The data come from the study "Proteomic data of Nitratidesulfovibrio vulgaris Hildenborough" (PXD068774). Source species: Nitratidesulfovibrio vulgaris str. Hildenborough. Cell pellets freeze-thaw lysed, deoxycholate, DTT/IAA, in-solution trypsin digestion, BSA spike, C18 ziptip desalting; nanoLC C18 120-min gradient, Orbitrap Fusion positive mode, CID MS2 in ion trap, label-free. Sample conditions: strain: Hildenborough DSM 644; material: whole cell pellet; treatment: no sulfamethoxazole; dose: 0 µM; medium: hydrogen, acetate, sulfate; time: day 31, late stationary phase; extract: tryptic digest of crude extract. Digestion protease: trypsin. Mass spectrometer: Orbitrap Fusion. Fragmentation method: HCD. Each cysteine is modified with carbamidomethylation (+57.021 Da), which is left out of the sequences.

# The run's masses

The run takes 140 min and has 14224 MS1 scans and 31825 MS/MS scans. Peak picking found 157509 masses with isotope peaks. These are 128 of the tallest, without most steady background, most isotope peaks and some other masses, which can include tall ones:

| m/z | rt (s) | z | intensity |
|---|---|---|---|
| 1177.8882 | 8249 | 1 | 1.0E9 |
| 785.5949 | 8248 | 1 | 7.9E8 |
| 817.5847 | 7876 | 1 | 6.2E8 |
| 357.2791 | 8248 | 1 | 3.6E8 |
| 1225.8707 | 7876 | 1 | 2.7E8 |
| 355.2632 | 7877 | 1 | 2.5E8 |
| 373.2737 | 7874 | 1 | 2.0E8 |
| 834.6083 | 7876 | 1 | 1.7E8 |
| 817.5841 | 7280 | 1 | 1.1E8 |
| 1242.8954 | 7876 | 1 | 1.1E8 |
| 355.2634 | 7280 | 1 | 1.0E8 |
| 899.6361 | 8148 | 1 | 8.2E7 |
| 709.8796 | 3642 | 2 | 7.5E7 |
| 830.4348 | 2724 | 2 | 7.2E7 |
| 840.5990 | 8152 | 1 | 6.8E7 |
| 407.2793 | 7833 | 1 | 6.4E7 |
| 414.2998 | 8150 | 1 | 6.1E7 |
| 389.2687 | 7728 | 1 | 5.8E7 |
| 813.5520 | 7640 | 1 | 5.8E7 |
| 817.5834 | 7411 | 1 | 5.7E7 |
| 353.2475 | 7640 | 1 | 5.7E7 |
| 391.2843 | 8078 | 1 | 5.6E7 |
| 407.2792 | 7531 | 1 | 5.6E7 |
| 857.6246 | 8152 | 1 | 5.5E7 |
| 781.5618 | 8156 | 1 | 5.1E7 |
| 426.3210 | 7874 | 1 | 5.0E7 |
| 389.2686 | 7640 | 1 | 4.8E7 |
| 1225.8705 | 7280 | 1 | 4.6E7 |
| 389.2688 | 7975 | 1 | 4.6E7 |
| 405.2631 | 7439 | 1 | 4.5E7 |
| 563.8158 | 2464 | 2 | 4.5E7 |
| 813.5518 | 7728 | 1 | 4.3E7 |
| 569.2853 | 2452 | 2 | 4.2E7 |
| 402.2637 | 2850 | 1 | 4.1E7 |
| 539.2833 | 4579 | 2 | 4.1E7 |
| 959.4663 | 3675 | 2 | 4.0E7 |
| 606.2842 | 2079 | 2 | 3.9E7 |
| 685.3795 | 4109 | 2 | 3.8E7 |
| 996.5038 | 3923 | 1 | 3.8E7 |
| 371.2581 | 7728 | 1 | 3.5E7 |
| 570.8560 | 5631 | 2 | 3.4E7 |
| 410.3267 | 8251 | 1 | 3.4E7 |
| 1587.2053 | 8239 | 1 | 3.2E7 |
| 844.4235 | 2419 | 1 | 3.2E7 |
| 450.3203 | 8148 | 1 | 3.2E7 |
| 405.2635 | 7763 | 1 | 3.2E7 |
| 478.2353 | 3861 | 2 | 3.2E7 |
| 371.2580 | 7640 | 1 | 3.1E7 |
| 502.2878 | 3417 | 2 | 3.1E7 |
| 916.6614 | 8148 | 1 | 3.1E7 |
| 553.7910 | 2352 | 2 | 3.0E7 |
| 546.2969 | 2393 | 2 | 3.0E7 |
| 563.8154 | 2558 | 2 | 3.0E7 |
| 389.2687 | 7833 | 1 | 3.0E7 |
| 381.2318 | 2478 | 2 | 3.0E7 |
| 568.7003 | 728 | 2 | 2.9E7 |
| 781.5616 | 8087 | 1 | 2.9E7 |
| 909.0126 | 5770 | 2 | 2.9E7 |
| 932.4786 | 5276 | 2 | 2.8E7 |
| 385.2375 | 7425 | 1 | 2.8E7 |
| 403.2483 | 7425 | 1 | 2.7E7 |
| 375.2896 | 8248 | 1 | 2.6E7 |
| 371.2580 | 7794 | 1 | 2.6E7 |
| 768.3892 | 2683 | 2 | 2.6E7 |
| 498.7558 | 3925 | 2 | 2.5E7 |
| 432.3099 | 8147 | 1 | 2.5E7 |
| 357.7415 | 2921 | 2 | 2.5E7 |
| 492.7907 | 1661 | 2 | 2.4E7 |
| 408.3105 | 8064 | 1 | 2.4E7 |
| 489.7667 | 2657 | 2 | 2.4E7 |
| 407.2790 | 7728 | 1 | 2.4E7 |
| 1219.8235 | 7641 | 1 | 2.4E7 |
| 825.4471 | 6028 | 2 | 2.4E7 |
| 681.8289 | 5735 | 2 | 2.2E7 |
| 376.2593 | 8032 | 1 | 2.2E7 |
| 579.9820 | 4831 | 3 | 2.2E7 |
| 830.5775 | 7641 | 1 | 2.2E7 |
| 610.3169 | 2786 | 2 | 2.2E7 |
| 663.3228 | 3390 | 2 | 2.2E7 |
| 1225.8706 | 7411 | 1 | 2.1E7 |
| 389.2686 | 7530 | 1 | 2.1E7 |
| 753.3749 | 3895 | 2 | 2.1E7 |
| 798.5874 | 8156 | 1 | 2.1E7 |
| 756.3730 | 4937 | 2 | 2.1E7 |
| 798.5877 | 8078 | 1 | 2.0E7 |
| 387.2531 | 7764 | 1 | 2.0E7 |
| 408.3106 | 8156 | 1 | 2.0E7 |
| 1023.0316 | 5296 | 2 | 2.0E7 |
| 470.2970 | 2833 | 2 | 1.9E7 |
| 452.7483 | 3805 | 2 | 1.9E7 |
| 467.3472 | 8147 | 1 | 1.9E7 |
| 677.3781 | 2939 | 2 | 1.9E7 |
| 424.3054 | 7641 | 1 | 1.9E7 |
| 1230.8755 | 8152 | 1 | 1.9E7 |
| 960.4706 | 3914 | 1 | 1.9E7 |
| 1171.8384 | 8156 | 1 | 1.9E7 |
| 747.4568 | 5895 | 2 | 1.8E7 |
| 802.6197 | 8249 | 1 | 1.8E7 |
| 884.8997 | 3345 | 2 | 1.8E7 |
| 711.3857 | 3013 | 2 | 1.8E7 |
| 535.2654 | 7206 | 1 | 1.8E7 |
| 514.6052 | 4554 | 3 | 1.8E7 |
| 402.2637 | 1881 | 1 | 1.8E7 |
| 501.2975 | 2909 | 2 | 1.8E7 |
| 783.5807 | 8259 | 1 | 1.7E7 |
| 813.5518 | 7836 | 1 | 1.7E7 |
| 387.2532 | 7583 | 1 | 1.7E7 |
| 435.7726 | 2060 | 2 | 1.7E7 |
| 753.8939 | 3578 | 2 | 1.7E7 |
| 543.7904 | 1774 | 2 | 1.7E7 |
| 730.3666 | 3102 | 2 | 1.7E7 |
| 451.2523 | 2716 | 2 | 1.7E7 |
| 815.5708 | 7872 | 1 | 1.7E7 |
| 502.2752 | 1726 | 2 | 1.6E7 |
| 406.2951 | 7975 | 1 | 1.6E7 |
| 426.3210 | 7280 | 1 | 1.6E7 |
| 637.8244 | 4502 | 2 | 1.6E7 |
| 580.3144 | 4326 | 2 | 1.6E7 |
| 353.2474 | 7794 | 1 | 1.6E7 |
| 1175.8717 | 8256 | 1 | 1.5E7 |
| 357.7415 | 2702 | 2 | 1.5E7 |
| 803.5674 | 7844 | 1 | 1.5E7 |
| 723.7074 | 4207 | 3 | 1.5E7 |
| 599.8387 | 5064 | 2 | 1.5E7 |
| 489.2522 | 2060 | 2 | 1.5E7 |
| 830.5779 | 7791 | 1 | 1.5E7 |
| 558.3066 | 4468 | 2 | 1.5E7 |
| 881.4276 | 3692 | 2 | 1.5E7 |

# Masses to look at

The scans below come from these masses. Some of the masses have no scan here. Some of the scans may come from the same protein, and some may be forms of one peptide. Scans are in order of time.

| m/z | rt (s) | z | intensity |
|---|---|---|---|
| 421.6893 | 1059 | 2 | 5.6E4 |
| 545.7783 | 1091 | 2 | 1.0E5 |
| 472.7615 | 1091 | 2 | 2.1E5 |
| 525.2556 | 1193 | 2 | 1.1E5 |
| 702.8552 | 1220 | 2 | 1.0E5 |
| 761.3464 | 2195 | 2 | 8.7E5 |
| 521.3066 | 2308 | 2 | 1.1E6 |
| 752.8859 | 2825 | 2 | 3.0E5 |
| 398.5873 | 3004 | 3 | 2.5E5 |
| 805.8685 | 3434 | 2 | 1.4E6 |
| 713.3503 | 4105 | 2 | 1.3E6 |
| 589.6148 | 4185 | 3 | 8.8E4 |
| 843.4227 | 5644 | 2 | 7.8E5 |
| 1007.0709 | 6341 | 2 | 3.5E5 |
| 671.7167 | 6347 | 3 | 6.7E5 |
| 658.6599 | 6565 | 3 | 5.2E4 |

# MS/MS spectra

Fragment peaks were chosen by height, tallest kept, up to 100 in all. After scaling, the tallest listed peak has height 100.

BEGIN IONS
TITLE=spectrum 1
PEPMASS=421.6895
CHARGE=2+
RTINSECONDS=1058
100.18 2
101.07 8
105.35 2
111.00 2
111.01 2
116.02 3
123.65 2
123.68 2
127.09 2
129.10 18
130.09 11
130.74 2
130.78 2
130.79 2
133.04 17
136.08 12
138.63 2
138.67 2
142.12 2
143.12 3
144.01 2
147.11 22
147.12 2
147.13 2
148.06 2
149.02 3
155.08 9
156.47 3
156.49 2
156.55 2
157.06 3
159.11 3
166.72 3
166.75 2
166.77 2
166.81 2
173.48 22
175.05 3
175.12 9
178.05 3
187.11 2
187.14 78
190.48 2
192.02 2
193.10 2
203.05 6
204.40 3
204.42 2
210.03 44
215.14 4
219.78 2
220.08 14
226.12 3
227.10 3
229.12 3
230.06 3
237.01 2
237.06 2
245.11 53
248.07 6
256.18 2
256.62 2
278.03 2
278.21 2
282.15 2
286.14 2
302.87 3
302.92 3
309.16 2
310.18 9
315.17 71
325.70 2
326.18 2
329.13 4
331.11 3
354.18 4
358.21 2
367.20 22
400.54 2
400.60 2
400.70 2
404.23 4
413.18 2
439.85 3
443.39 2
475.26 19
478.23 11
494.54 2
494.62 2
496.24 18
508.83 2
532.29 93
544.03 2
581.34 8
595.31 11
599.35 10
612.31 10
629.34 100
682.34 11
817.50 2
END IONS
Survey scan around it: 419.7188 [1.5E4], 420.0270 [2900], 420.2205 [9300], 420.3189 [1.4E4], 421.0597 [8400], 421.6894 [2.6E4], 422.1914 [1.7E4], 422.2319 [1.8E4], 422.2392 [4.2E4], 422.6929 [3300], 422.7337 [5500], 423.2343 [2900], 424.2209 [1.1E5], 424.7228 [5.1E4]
ID: CSVEGYK
ID confidence: 0.99
Next best: none
Protein: Methyl-accepting chemotaxis protein (DVU_0935, Q72DJ4)
Fragment matches:
  147.11 y1
  310.18 y2
  367.20 y3
  496.24 y4
  595.31 y5
  682.34 y6
  248.07 b2
  129.10 y1-H2O
  130.09 y1-NH3
  478.23 y4-H2O
  230.06 b2-H2O
  329.13 b3-H2O
  133.04 a1
  220.08 a2
  136.08 imm. Y

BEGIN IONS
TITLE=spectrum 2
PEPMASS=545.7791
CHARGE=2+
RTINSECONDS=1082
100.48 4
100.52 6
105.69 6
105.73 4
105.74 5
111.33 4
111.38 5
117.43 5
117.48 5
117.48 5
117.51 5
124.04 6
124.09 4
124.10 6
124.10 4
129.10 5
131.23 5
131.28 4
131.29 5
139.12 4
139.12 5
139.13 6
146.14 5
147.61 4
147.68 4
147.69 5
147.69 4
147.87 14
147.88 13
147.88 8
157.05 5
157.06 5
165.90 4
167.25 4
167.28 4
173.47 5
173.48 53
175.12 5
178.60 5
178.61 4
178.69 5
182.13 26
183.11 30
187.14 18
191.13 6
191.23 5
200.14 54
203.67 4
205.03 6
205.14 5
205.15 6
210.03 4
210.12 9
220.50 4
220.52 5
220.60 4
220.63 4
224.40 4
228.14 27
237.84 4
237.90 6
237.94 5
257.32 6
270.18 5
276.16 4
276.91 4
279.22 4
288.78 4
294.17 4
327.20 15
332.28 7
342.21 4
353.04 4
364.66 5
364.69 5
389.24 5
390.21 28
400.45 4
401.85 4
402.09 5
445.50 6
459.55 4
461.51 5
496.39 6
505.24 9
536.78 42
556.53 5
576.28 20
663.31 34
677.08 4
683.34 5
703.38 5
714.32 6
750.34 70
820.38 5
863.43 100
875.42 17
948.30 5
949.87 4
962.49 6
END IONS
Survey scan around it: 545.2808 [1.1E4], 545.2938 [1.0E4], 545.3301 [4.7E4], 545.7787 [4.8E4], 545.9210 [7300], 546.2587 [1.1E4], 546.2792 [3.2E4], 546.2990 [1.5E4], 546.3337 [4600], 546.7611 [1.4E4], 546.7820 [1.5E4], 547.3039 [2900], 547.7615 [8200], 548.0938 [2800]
ID: QVLSSADSQR
ID confidence: 0.99
Next best: none
Protein: Methyl-accepting chemotaxis protein (DVU_0935, Q72DJ4)
Fragment matches:
  175.12 y1
  390.21 y3
  505.24 y4
  576.28 y5
  663.31 y6
  750.34 y7
  863.43 y8
  962.49 y9
  228.14 b2
  210.12 b2-H2O
  683.34 b7-H2O
  200.14 a2
  536.78 precursor-H2O++

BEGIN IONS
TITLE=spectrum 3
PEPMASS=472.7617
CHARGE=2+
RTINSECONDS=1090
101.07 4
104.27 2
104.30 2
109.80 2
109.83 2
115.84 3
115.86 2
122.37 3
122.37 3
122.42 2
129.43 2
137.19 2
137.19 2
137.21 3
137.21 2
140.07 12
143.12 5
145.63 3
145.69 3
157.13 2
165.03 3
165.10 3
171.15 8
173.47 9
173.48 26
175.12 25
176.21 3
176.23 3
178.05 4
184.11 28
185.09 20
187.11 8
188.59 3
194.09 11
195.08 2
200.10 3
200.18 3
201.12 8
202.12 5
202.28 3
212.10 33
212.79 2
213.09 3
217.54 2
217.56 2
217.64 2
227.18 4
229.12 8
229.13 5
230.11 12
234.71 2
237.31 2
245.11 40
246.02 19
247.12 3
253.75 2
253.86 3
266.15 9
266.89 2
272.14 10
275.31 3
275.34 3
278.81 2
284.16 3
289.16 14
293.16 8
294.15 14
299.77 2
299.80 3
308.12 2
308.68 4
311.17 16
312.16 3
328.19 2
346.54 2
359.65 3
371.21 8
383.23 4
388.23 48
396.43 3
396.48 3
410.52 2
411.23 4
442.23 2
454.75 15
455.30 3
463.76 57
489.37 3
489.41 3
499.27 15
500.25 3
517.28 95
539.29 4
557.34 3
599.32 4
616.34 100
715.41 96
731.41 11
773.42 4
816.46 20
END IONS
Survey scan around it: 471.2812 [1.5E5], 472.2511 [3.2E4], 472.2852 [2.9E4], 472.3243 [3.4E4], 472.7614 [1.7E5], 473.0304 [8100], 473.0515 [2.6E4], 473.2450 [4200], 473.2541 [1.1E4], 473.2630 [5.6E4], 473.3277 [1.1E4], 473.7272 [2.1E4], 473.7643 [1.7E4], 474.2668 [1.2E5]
ID: QTVVEVNR
ID confidence: 0.99
Next best: none
Protein: Methyl-accepting chemotaxis protein (DVU_0935, Q72DJ4)
Fragment matches:
  175.12 y1
  289.16 y2
  388.23 y3
  517.28 y4
  616.34 y5
  308.68 y5++
  715.41 y6
  816.46 y7
  230.11 b2
  272.14 y2-NH3
  371.21 y3-NH3
  499.27 y4-H2O
  500.25 y4-NH3
  599.32 y5-NH3
  212.10 b2-H2O
  213.09 b2-NH3
  311.17 b3-H2O
  312.16 b3-NH3
  411.23 b4-NH3
  539.29 b5-H2O
  101.07 a1
  202.12 a2
  463.76 precursor-H2O++
  201.12 internal TV
  229.12 internal VE
  328.19 internal VVE
  442.23 internal VEVN

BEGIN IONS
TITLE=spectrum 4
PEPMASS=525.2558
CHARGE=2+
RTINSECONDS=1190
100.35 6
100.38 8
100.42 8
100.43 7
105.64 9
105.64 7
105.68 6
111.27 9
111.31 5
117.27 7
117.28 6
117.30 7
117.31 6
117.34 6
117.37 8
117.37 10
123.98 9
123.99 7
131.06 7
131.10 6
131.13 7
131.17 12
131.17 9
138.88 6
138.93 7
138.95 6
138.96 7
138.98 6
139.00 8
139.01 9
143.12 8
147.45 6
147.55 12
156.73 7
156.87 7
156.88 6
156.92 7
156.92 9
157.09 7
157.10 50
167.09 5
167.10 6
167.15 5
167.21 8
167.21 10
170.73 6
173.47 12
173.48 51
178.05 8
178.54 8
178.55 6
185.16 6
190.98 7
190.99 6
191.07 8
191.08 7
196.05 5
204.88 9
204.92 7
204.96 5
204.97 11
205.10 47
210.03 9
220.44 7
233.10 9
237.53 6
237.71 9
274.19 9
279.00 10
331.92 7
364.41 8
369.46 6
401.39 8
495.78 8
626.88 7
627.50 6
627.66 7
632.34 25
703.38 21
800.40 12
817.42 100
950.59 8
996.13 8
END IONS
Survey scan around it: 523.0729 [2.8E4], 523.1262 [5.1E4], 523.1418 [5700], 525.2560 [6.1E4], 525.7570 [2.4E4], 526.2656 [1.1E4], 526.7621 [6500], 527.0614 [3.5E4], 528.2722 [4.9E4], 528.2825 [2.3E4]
ID: TMNATQEVR
ID confidence: 0.98
Next best: none
Protein: Methyl-accepting chemotaxis protein (DVU_0935, Q72DJ4)
Fragment matches:
  274.19 y2
  632.34 y5
  703.38 y6
  817.42 y7
  233.10 b2
  800.40 y7-NH3
  205.10 a2

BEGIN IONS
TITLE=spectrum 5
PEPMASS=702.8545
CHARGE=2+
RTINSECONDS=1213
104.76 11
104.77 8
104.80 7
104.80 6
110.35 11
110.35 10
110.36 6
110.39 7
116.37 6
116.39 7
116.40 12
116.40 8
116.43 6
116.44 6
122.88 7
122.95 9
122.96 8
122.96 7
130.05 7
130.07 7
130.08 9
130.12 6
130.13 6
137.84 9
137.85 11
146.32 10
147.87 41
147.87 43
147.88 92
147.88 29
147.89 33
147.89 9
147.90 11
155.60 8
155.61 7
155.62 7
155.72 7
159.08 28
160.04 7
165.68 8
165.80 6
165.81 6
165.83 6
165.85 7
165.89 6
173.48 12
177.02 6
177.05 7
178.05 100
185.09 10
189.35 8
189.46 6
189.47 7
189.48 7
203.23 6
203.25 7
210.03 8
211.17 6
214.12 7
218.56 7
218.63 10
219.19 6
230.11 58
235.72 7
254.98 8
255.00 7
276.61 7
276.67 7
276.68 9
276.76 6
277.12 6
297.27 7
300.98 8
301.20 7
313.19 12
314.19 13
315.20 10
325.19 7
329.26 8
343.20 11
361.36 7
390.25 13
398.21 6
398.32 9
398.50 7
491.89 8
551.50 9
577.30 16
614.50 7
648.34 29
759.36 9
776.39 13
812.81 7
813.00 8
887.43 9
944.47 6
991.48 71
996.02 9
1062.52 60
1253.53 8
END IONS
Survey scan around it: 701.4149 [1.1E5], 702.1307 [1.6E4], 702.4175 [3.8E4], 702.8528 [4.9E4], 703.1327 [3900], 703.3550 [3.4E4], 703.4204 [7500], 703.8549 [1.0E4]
ID: SAALASQQAGSGQTK
ID confidence: 0.99
Next best: none
Protein: Methyl-accepting chemotaxis protein (DVU_0935, Q72DJ4)
Fragment matches:
  577.30 y6
  648.34 y7
  776.39 y8
  991.48 y10
  1062.52 y11
  159.08 b2
  230.11 b3
  343.20 b4
  759.36 y8-NH3
  887.43 y9-NH3
  325.19 b4-H2O
  315.20 a4

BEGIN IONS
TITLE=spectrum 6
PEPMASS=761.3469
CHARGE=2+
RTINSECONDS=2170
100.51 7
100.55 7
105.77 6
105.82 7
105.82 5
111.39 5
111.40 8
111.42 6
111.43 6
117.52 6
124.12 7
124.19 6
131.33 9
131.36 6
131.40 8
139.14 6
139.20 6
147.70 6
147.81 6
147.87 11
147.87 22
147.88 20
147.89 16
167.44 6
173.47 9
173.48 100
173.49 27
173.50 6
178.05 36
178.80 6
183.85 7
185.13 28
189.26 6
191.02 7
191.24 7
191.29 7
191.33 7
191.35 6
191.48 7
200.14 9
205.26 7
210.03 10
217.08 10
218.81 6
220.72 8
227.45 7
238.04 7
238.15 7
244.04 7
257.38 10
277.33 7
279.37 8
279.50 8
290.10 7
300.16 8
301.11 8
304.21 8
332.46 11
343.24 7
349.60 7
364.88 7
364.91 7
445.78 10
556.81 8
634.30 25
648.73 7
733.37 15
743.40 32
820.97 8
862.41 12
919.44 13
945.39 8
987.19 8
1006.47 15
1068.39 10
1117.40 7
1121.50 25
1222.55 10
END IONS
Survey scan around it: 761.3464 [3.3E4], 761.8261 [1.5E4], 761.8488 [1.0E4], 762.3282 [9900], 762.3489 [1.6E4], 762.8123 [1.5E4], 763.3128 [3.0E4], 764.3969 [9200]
ID: LADTDSGEVGELCR
ID confidence: 0.99
Next best: none
Protein: Methyl-accepting chemotaxis protein (DVU_0935, Q72DJ4)
Fragment matches:
  634.30 y5
  733.37 y6
  862.41 y7
  919.44 y8
  1006.47 y9
  1121.50 y10
  1222.55 y11
  185.13 b2
  300.16 b3

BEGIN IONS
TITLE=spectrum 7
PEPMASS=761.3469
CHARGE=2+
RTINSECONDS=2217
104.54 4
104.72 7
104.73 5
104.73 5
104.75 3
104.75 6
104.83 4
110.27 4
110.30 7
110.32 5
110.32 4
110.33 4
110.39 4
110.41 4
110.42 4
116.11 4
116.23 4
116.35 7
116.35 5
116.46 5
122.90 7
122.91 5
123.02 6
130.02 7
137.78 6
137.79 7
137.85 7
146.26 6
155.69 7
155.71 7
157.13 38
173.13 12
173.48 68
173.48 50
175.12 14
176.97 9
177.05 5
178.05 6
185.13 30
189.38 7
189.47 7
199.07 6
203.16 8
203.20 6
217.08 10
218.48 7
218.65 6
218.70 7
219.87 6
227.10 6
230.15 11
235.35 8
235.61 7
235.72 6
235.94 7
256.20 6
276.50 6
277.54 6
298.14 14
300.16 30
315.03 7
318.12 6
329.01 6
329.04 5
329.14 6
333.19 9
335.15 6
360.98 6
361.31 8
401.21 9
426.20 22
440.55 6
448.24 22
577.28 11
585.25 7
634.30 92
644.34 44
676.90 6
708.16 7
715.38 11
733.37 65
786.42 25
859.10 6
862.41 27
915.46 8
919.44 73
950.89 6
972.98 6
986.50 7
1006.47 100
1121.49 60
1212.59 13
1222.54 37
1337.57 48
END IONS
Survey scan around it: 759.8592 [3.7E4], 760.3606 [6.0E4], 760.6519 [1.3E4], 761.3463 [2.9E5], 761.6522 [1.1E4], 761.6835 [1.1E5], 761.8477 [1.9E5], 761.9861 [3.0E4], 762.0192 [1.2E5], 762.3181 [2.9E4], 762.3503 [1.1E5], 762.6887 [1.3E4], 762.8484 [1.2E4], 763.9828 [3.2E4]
The same precursor as scan 6. Recurring here: scan 6's b3, y5, y6, y7, y8, y9, y10 and y11.
ID: LADTDSGEVGELCR
ID confidence: 0.99
Next best: none
Protein: Methyl-accepting chemotaxis protein (DVU_0935, Q72DJ4)
Fragment matches:
  175.12 y1
  335.15 y2
  448.24 y3
  577.28 y4
  634.30 y5
  733.37 y6
  862.41 y7
  919.44 y8
  1006.47 y9
  1121.49 y10
  1222.54 y11
  1337.57 y12
  185.13 b2
  300.16 b3
  401.21 b4
  318.12 y2-NH3
  585.25 b6-H2O
  157.13 a2
  199.07 internal DT-H2O
  217.08 internal DT

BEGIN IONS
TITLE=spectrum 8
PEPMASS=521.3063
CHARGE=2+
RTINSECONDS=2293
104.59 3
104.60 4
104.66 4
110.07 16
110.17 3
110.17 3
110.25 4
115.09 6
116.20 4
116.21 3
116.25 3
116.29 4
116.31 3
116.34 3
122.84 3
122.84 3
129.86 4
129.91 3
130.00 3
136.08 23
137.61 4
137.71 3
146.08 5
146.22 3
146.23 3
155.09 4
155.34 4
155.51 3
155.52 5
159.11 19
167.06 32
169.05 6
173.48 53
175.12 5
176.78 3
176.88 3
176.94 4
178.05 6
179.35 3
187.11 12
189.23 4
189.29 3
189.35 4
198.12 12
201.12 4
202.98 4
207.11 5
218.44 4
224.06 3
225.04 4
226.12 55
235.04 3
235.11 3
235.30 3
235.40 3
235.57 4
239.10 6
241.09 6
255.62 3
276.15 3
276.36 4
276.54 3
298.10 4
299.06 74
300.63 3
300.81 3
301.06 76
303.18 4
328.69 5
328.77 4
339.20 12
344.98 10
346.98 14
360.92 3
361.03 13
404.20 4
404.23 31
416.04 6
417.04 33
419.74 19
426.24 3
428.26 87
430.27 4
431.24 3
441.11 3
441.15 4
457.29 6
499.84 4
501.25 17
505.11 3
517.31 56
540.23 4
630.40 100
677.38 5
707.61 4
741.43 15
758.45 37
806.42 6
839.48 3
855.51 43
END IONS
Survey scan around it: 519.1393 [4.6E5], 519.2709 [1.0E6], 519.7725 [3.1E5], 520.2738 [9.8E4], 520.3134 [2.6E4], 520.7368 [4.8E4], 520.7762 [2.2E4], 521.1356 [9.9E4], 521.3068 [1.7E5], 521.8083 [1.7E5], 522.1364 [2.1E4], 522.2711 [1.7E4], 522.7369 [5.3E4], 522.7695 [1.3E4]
ID: VSPQLLTAGR
ID confidence: 0.99
Next best: none
Protein: Methyl-accepting chemotaxis protein (DVU_0935, Q72DJ4)
Fragment matches:
  175.12 y1
  303.18 y3
  404.23 y4
  517.31 y5
  630.40 y6
  758.45 y7
  855.51 y8
  428.26 y8++
  187.11 b2
  741.43 y7-NH3
  419.74 y8-NH3++
  159.11 a2
  339.20 internal PQL
  426.24 internal SPQL

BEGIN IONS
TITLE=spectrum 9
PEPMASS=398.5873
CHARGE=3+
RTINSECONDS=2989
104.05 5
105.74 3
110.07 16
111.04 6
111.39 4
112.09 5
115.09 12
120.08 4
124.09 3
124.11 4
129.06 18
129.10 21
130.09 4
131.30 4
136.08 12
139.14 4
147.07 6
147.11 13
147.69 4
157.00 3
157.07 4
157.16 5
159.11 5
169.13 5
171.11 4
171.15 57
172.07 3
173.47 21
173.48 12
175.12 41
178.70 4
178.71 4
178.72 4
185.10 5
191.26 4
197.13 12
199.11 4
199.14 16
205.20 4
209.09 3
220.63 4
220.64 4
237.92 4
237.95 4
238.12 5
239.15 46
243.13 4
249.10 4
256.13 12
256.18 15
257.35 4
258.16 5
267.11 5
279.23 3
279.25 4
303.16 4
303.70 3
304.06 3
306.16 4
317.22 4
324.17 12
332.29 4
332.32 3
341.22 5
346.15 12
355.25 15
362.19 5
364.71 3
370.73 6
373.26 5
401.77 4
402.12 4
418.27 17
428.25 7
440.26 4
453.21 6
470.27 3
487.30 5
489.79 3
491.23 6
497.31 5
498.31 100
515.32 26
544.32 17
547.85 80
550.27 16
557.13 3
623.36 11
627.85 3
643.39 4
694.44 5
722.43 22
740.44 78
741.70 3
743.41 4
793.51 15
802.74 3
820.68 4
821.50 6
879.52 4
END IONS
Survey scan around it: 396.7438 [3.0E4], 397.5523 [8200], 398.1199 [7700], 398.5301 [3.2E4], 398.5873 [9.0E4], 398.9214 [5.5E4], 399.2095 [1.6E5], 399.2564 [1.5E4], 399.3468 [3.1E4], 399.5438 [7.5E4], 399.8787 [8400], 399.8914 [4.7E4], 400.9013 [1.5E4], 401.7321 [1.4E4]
ID: VVVRPVGNVVR
ID confidence: 0.99
Next best: none
Protein: Methyl-accepting chemotaxis protein (DVU_0935, Q72DJ4)
Fragment matches:
  175.12 y1
  373.26 y3
  487.30 y4
  544.32 y5
  643.39 y6
  740.44 y7
  370.73 y7++
  498.31 y9++
  547.85 y10++
  199.14 b2
  821.50 b8
  256.18 y2-H2O
  355.25 y3-H2O
  470.27 y4-NH3
  879.52 y8-NH3
  440.26 y8-NH3++
  489.79 y9-NH3++
  171.15 a2
  793.51 a8
  169.13 internal PV-CO
  172.07 internal GN
  197.13 internal PV
  112.09 imm. R-NH3
Looks chimeric with: SVHEPMPTGIK/3 at m/z 399.21, with y1 147.11, y3 317.22, b3 324.17, y4 418.27, b4 453.21, y5 515.32, b5 550.27, y7 743.41

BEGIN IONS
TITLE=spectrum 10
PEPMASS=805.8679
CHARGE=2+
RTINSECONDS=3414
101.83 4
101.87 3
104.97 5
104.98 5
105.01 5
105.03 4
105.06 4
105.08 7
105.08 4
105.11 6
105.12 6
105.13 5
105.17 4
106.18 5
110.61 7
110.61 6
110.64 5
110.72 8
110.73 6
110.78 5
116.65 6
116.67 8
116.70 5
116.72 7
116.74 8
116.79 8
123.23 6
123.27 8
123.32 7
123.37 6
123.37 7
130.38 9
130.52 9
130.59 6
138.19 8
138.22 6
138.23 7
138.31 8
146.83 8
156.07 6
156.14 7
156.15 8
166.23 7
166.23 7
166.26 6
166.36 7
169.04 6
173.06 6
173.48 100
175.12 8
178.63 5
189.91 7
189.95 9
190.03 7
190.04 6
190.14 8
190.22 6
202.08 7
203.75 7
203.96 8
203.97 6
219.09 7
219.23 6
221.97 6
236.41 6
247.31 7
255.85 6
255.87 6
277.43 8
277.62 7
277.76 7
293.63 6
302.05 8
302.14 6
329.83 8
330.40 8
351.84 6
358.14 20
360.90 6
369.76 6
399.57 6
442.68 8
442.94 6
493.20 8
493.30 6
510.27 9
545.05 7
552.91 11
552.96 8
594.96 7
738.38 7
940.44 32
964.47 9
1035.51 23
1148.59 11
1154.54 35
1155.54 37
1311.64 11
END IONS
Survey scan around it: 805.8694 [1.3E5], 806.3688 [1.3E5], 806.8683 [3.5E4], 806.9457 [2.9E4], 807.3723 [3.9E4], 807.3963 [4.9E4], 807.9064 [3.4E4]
ID: DGQGVDVSDDISTFR
ID confidence: 0.90
Next best: none
Protein: Methyl-accepting chemotaxis protein (DVU_0935, Q72DJ4)
Fragment matches:
  175.12 y1
  510.27 y4
  738.38 y6
  940.44 y8
  1154.54 y10
  173.06 b2
  358.14 b4
  1155.54 y10 M+1

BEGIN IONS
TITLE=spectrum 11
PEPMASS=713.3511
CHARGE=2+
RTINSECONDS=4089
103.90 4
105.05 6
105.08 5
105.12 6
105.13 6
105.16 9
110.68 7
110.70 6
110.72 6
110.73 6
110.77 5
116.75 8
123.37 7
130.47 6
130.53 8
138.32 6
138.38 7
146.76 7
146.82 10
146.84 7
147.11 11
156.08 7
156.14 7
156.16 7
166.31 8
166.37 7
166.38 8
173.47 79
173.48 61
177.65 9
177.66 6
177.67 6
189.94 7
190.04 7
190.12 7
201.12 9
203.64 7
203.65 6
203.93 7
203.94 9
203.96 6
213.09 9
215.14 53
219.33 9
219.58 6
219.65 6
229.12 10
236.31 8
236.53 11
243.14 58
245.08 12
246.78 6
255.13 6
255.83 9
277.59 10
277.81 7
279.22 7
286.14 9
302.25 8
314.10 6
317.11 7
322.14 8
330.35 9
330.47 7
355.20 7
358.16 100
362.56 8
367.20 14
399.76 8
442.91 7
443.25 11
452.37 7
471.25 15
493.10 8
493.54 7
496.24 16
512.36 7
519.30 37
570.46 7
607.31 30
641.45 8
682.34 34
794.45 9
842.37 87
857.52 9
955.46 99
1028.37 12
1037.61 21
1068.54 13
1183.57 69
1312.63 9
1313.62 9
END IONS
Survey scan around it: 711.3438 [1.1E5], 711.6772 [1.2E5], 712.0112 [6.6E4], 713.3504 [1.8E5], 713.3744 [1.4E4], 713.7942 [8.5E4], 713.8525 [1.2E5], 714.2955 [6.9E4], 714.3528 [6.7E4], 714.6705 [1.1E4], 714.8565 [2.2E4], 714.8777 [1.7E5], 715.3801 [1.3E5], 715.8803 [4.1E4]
Relative to scan 1, this peptide measures about 583.32 Da heavier. Shared peaks include that scan's y1, y3, y4 and y6.
ID: IEDILCSVEGYK
ID confidence: 0.99
Next best: none
Protein: Methyl-accepting chemotaxis protein (DVU_0935, Q72DJ4)
Fragment matches:
  147.11 y1
  367.20 y3
  496.24 y4
  682.34 y6
  842.37 y7
  955.46 y8
  1068.54 y9
  1183.57 y10
  1312.63 y11
  243.14 b2
  358.16 b3
  471.25 b4
  215.14 a2
  443.25 a4
  201.12 internal DI-CO
  229.12 internal DI
  245.08 internal ED
  286.14 internal VEG
  1313.62 y11 M+1

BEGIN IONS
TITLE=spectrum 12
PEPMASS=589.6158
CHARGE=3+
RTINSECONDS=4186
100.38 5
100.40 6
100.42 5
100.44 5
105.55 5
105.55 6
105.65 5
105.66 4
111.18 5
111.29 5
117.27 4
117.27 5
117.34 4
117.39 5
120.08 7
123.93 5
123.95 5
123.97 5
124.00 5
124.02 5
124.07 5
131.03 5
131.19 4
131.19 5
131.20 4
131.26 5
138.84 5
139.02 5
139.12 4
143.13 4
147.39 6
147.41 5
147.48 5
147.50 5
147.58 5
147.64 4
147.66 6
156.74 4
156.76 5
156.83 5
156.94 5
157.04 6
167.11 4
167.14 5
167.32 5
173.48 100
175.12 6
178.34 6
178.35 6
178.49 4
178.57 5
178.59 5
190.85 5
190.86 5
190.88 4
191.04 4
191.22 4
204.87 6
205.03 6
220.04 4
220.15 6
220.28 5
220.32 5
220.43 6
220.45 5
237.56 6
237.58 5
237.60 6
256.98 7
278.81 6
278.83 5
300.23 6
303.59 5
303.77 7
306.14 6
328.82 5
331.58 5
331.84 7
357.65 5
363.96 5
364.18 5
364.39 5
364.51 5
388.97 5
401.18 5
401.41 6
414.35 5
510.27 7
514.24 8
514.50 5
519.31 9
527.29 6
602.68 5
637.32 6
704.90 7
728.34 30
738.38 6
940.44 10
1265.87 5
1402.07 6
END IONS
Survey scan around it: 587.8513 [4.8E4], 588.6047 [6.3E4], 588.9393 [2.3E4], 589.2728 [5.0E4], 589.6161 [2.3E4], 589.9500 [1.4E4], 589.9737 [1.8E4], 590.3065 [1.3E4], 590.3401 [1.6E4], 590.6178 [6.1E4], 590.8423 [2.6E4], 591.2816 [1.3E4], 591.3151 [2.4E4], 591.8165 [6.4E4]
Compared with scan 10, the neutral mass is about 156.10 Da heavier. Recurring here: that scan's y1, y4, y6 and y8. Moved by the same mass: scan 10's b4 to 514.24 (b5 here).
ID: RDGQGVDVSDDISTFR
ID confidence: 0.90
Next best: none
Protein: Methyl-accepting chemotaxis protein (DVU_0935, Q72DJ4)
Fragment matches:
  175.12 y1
  510.27 y4
  738.38 y6
  940.44 y8
  514.24 b5
  728.34 b7
  120.08 imm. F

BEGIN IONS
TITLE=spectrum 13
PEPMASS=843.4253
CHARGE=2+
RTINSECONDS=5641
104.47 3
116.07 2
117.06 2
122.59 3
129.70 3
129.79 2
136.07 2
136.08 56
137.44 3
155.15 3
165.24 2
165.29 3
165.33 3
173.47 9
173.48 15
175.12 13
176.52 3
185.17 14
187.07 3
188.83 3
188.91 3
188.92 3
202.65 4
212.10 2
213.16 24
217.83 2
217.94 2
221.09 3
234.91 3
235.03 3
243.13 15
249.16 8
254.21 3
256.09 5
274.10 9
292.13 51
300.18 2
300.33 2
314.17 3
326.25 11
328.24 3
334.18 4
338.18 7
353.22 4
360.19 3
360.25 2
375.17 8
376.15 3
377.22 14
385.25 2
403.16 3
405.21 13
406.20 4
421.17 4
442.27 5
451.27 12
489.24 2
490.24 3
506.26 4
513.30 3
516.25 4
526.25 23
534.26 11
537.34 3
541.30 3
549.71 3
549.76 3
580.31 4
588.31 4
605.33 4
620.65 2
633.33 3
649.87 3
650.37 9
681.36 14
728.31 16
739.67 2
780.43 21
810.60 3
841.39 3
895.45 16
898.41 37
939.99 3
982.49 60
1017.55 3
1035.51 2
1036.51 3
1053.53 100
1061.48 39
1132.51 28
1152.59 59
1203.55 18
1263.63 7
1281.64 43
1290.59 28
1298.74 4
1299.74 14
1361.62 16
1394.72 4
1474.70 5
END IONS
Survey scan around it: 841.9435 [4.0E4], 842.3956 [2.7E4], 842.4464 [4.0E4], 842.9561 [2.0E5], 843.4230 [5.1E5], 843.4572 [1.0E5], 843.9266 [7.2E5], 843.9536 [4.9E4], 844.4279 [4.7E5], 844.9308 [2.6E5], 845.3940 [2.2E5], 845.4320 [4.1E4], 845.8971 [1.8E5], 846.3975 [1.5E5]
ID: AGYLEVASDVTELYR
ID confidence: 0.99
Next best: none
Protein: Methyl-accepting chemotaxis protein (DVU_0935, Q72DJ4)
Fragment matches:
  175.12 y1
  338.18 y2
  451.27 y3
  580.31 y4
  681.36 y5
  780.43 y6
  895.45 y7
  982.49 y8
  1053.53 y9
  1152.59 y10
  1281.64 y11
  1394.72 y12
  292.13 b3
  405.21 b4
  534.26 b5
  633.33 b6
  1035.51 y9-H2O
  1263.63 y11-H2O
  516.25 b5-H2O
  377.22 a4
  506.26 a5
  605.33 a6
  221.09 internal GY
  243.13 internal LE
  256.09 internal ASD-H2O
  274.10 internal ASD
  334.18 internal GYL
  406.20 internal YLE
  136.08 imm. Y
Looks chimeric with: VLLASAAYGLSDGYMR/2 at m/z 843.93, with b2 213.16, b3 326.25, y4 526.25, y6 728.31, y7 841.39, y8 898.41, y9 1061.48, y10 1132.51, y11 1203.55, y12 1290.59, y13 1361.62, y14 1474.70

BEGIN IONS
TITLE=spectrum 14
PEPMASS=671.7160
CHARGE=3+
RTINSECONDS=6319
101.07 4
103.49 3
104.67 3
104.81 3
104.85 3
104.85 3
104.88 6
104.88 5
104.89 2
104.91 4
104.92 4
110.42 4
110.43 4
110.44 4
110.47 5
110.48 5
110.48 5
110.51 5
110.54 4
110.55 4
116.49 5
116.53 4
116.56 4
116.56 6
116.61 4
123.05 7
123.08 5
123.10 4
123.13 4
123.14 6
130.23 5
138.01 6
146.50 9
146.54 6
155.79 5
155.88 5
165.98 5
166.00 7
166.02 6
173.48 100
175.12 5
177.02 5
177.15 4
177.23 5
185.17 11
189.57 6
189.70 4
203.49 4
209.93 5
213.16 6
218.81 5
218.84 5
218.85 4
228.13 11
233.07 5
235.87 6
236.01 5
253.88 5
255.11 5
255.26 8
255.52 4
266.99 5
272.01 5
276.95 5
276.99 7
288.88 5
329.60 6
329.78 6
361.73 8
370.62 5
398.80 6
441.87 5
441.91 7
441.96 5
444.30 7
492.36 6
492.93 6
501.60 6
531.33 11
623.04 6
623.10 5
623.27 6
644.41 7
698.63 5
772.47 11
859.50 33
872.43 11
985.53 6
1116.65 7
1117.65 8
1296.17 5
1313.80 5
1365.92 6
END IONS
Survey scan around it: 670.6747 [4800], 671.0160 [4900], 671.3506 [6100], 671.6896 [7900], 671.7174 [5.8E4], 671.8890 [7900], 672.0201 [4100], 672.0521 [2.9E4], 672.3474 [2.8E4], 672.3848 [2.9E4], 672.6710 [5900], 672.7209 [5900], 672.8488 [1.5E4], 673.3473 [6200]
ID: IVSDAVQAIGTVSQLSGVLR
ID confidence: 0.90
Next best: none
Protein: Methyl-accepting chemotaxis protein (DVU_0935, Q72DJ4)
Fragment matches:
  175.12 y1
  444.30 y4
  531.33 y5
  644.41 y6
  772.47 y7
  859.50 y8
  1116.65 y11
  213.16 b2
  185.17 a2
  101.07 imm. Q
  1117.65 y11 M+1

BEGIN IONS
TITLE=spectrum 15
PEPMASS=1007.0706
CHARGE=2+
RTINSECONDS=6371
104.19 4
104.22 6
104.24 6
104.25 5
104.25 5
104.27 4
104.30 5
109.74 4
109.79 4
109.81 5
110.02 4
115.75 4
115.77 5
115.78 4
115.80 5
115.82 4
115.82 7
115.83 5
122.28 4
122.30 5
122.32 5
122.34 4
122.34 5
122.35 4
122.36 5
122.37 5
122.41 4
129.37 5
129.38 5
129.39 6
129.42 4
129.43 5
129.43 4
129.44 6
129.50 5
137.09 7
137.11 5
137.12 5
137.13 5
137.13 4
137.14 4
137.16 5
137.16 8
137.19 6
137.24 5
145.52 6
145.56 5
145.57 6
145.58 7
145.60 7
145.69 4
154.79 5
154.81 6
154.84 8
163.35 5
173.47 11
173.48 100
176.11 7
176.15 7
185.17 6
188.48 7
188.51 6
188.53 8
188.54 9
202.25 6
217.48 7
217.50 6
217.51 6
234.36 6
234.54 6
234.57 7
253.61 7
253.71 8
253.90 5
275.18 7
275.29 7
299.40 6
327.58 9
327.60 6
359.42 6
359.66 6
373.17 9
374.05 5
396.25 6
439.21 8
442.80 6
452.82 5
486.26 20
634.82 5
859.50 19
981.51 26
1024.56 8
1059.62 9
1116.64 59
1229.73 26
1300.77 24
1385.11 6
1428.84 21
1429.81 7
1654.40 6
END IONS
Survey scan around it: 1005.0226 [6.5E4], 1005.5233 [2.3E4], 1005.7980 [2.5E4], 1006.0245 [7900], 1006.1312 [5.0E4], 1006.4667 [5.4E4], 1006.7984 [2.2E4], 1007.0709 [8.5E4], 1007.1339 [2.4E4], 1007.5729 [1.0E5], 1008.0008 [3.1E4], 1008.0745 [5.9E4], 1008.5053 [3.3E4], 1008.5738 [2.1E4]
ID: IVSDAVQAIGTVSQLSGVLR
ID confidence: 0.90
Next best: none
Protein: Methyl-accepting chemotaxis protein (DVU_0935, Q72DJ4)
Fragment matches:
  859.50 y8
  1059.62 y10
  1116.64 y11
  1229.73 y12
  1300.77 y13
  1428.84 y14
  486.26 b5
  185.17 a2
  373.17 internal VSDA

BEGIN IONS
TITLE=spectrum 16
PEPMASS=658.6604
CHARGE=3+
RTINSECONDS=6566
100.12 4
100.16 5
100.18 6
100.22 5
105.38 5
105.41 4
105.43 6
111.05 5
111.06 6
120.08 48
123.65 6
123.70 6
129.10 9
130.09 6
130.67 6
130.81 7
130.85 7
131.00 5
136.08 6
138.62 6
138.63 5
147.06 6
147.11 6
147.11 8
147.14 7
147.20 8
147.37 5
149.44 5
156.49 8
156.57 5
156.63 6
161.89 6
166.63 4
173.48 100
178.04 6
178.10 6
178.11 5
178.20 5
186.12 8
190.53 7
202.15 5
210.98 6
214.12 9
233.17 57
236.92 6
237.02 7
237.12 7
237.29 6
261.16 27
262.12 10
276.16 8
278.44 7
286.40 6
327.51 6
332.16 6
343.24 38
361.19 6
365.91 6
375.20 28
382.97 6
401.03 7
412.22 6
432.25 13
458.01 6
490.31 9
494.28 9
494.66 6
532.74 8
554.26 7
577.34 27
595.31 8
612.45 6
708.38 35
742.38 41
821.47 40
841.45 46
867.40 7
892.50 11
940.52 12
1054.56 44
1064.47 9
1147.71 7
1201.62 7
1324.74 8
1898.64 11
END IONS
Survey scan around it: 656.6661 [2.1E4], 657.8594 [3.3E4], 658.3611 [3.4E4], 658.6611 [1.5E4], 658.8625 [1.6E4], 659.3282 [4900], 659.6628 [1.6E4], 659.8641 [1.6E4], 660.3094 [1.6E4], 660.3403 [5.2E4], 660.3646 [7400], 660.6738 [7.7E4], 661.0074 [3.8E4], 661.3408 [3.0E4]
ID: TGVHVEDEGGTALMSFPVK
ID confidence: 0.99
Next best: none
Protein: Methyl-accepting chemotaxis protein (DVU_0935, Q72DJ4)
Fragment matches:
  147.11 y1
  343.24 y3
  490.31 y4
  577.34 y5
  708.38 y6
  821.47 y7
  892.50 y8
  494.28 b5
  867.40 b8
  129.10 y1-H2O
  130.09 y1-NH3
  1064.47 b11-H2O
  532.74 b11-H2O++
  332.16 internal SFP
  120.08 imm. F
Looks chimeric with: LFNVVFYGVEK/2 at m/z 657.86, with b2 261.16, y2 276.16, b3 375.20, y4 432.25, y5 595.31, y6 742.38, y7 841.45, y8 940.52, y9 1054.56

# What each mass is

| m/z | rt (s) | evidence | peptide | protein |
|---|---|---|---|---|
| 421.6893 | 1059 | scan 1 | CSVEGYK | Methyl-accepting chemotaxis protein (Q72DJ4) |
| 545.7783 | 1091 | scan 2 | QVLSSADSQR | Methyl-accepting chemotaxis protein (Q72DJ4) |
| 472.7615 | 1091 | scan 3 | QTVVEVNR | Methyl-accepting chemotaxis protein (Q72DJ4) |
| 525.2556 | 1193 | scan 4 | TMNATQEVR | Methyl-accepting chemotaxis protein (Q72DJ4) |
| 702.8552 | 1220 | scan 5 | SAALASQQAGSGQTK | Methyl-accepting chemotaxis protein (Q72DJ4) |
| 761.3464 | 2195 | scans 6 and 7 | LADTDSGEVGELCR | Methyl-accepting chemotaxis protein (Q72DJ4) |
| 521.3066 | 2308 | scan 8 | VSPQLLTAGR | Methyl-accepting chemotaxis protein (Q72DJ4) |
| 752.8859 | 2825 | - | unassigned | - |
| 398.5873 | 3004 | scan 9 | VVVRPVGNVVR | Methyl-accepting chemotaxis protein (Q72DJ4) |
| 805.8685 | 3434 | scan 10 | DGQGVDVSDDISTFR | Methyl-accepting chemotaxis protein (Q72DJ4) |
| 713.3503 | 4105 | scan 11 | IEDILCSVEGYK | Methyl-accepting chemotaxis protein (Q72DJ4) |
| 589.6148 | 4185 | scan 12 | RDGQGVDVSDDISTFR | Methyl-accepting chemotaxis protein (Q72DJ4) |
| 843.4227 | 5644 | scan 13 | AGYLEVASDVTELYR | Methyl-accepting chemotaxis protein (Q72DJ4) |
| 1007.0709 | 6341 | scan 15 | IVSDAVQAIGTVSQLSGVLR | Methyl-accepting chemotaxis protein (Q72DJ4) |
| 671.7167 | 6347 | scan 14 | IVSDAVQAIGTVSQLSGVLR | Methyl-accepting chemotaxis protein (Q72DJ4) |
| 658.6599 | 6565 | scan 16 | TGVHVEDEGGTALMSFPVK | Methyl-accepting chemotaxis protein (Q72DJ4) |

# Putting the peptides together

- Scans 1, 2, 3, 4, 5, 6, 7, 8, 9, 10, 11, 12, 13, 14, 15 and 16: 14 peptides of Methyl-accepting chemotaxis protein (DVU_0935, Q72DJ4). These scans cover residues 169-192, 290-318, 370-380, 396-409, 418-429, 529-543, 582-591, 614-628, 635-654 and 716-724 of its 834 residues.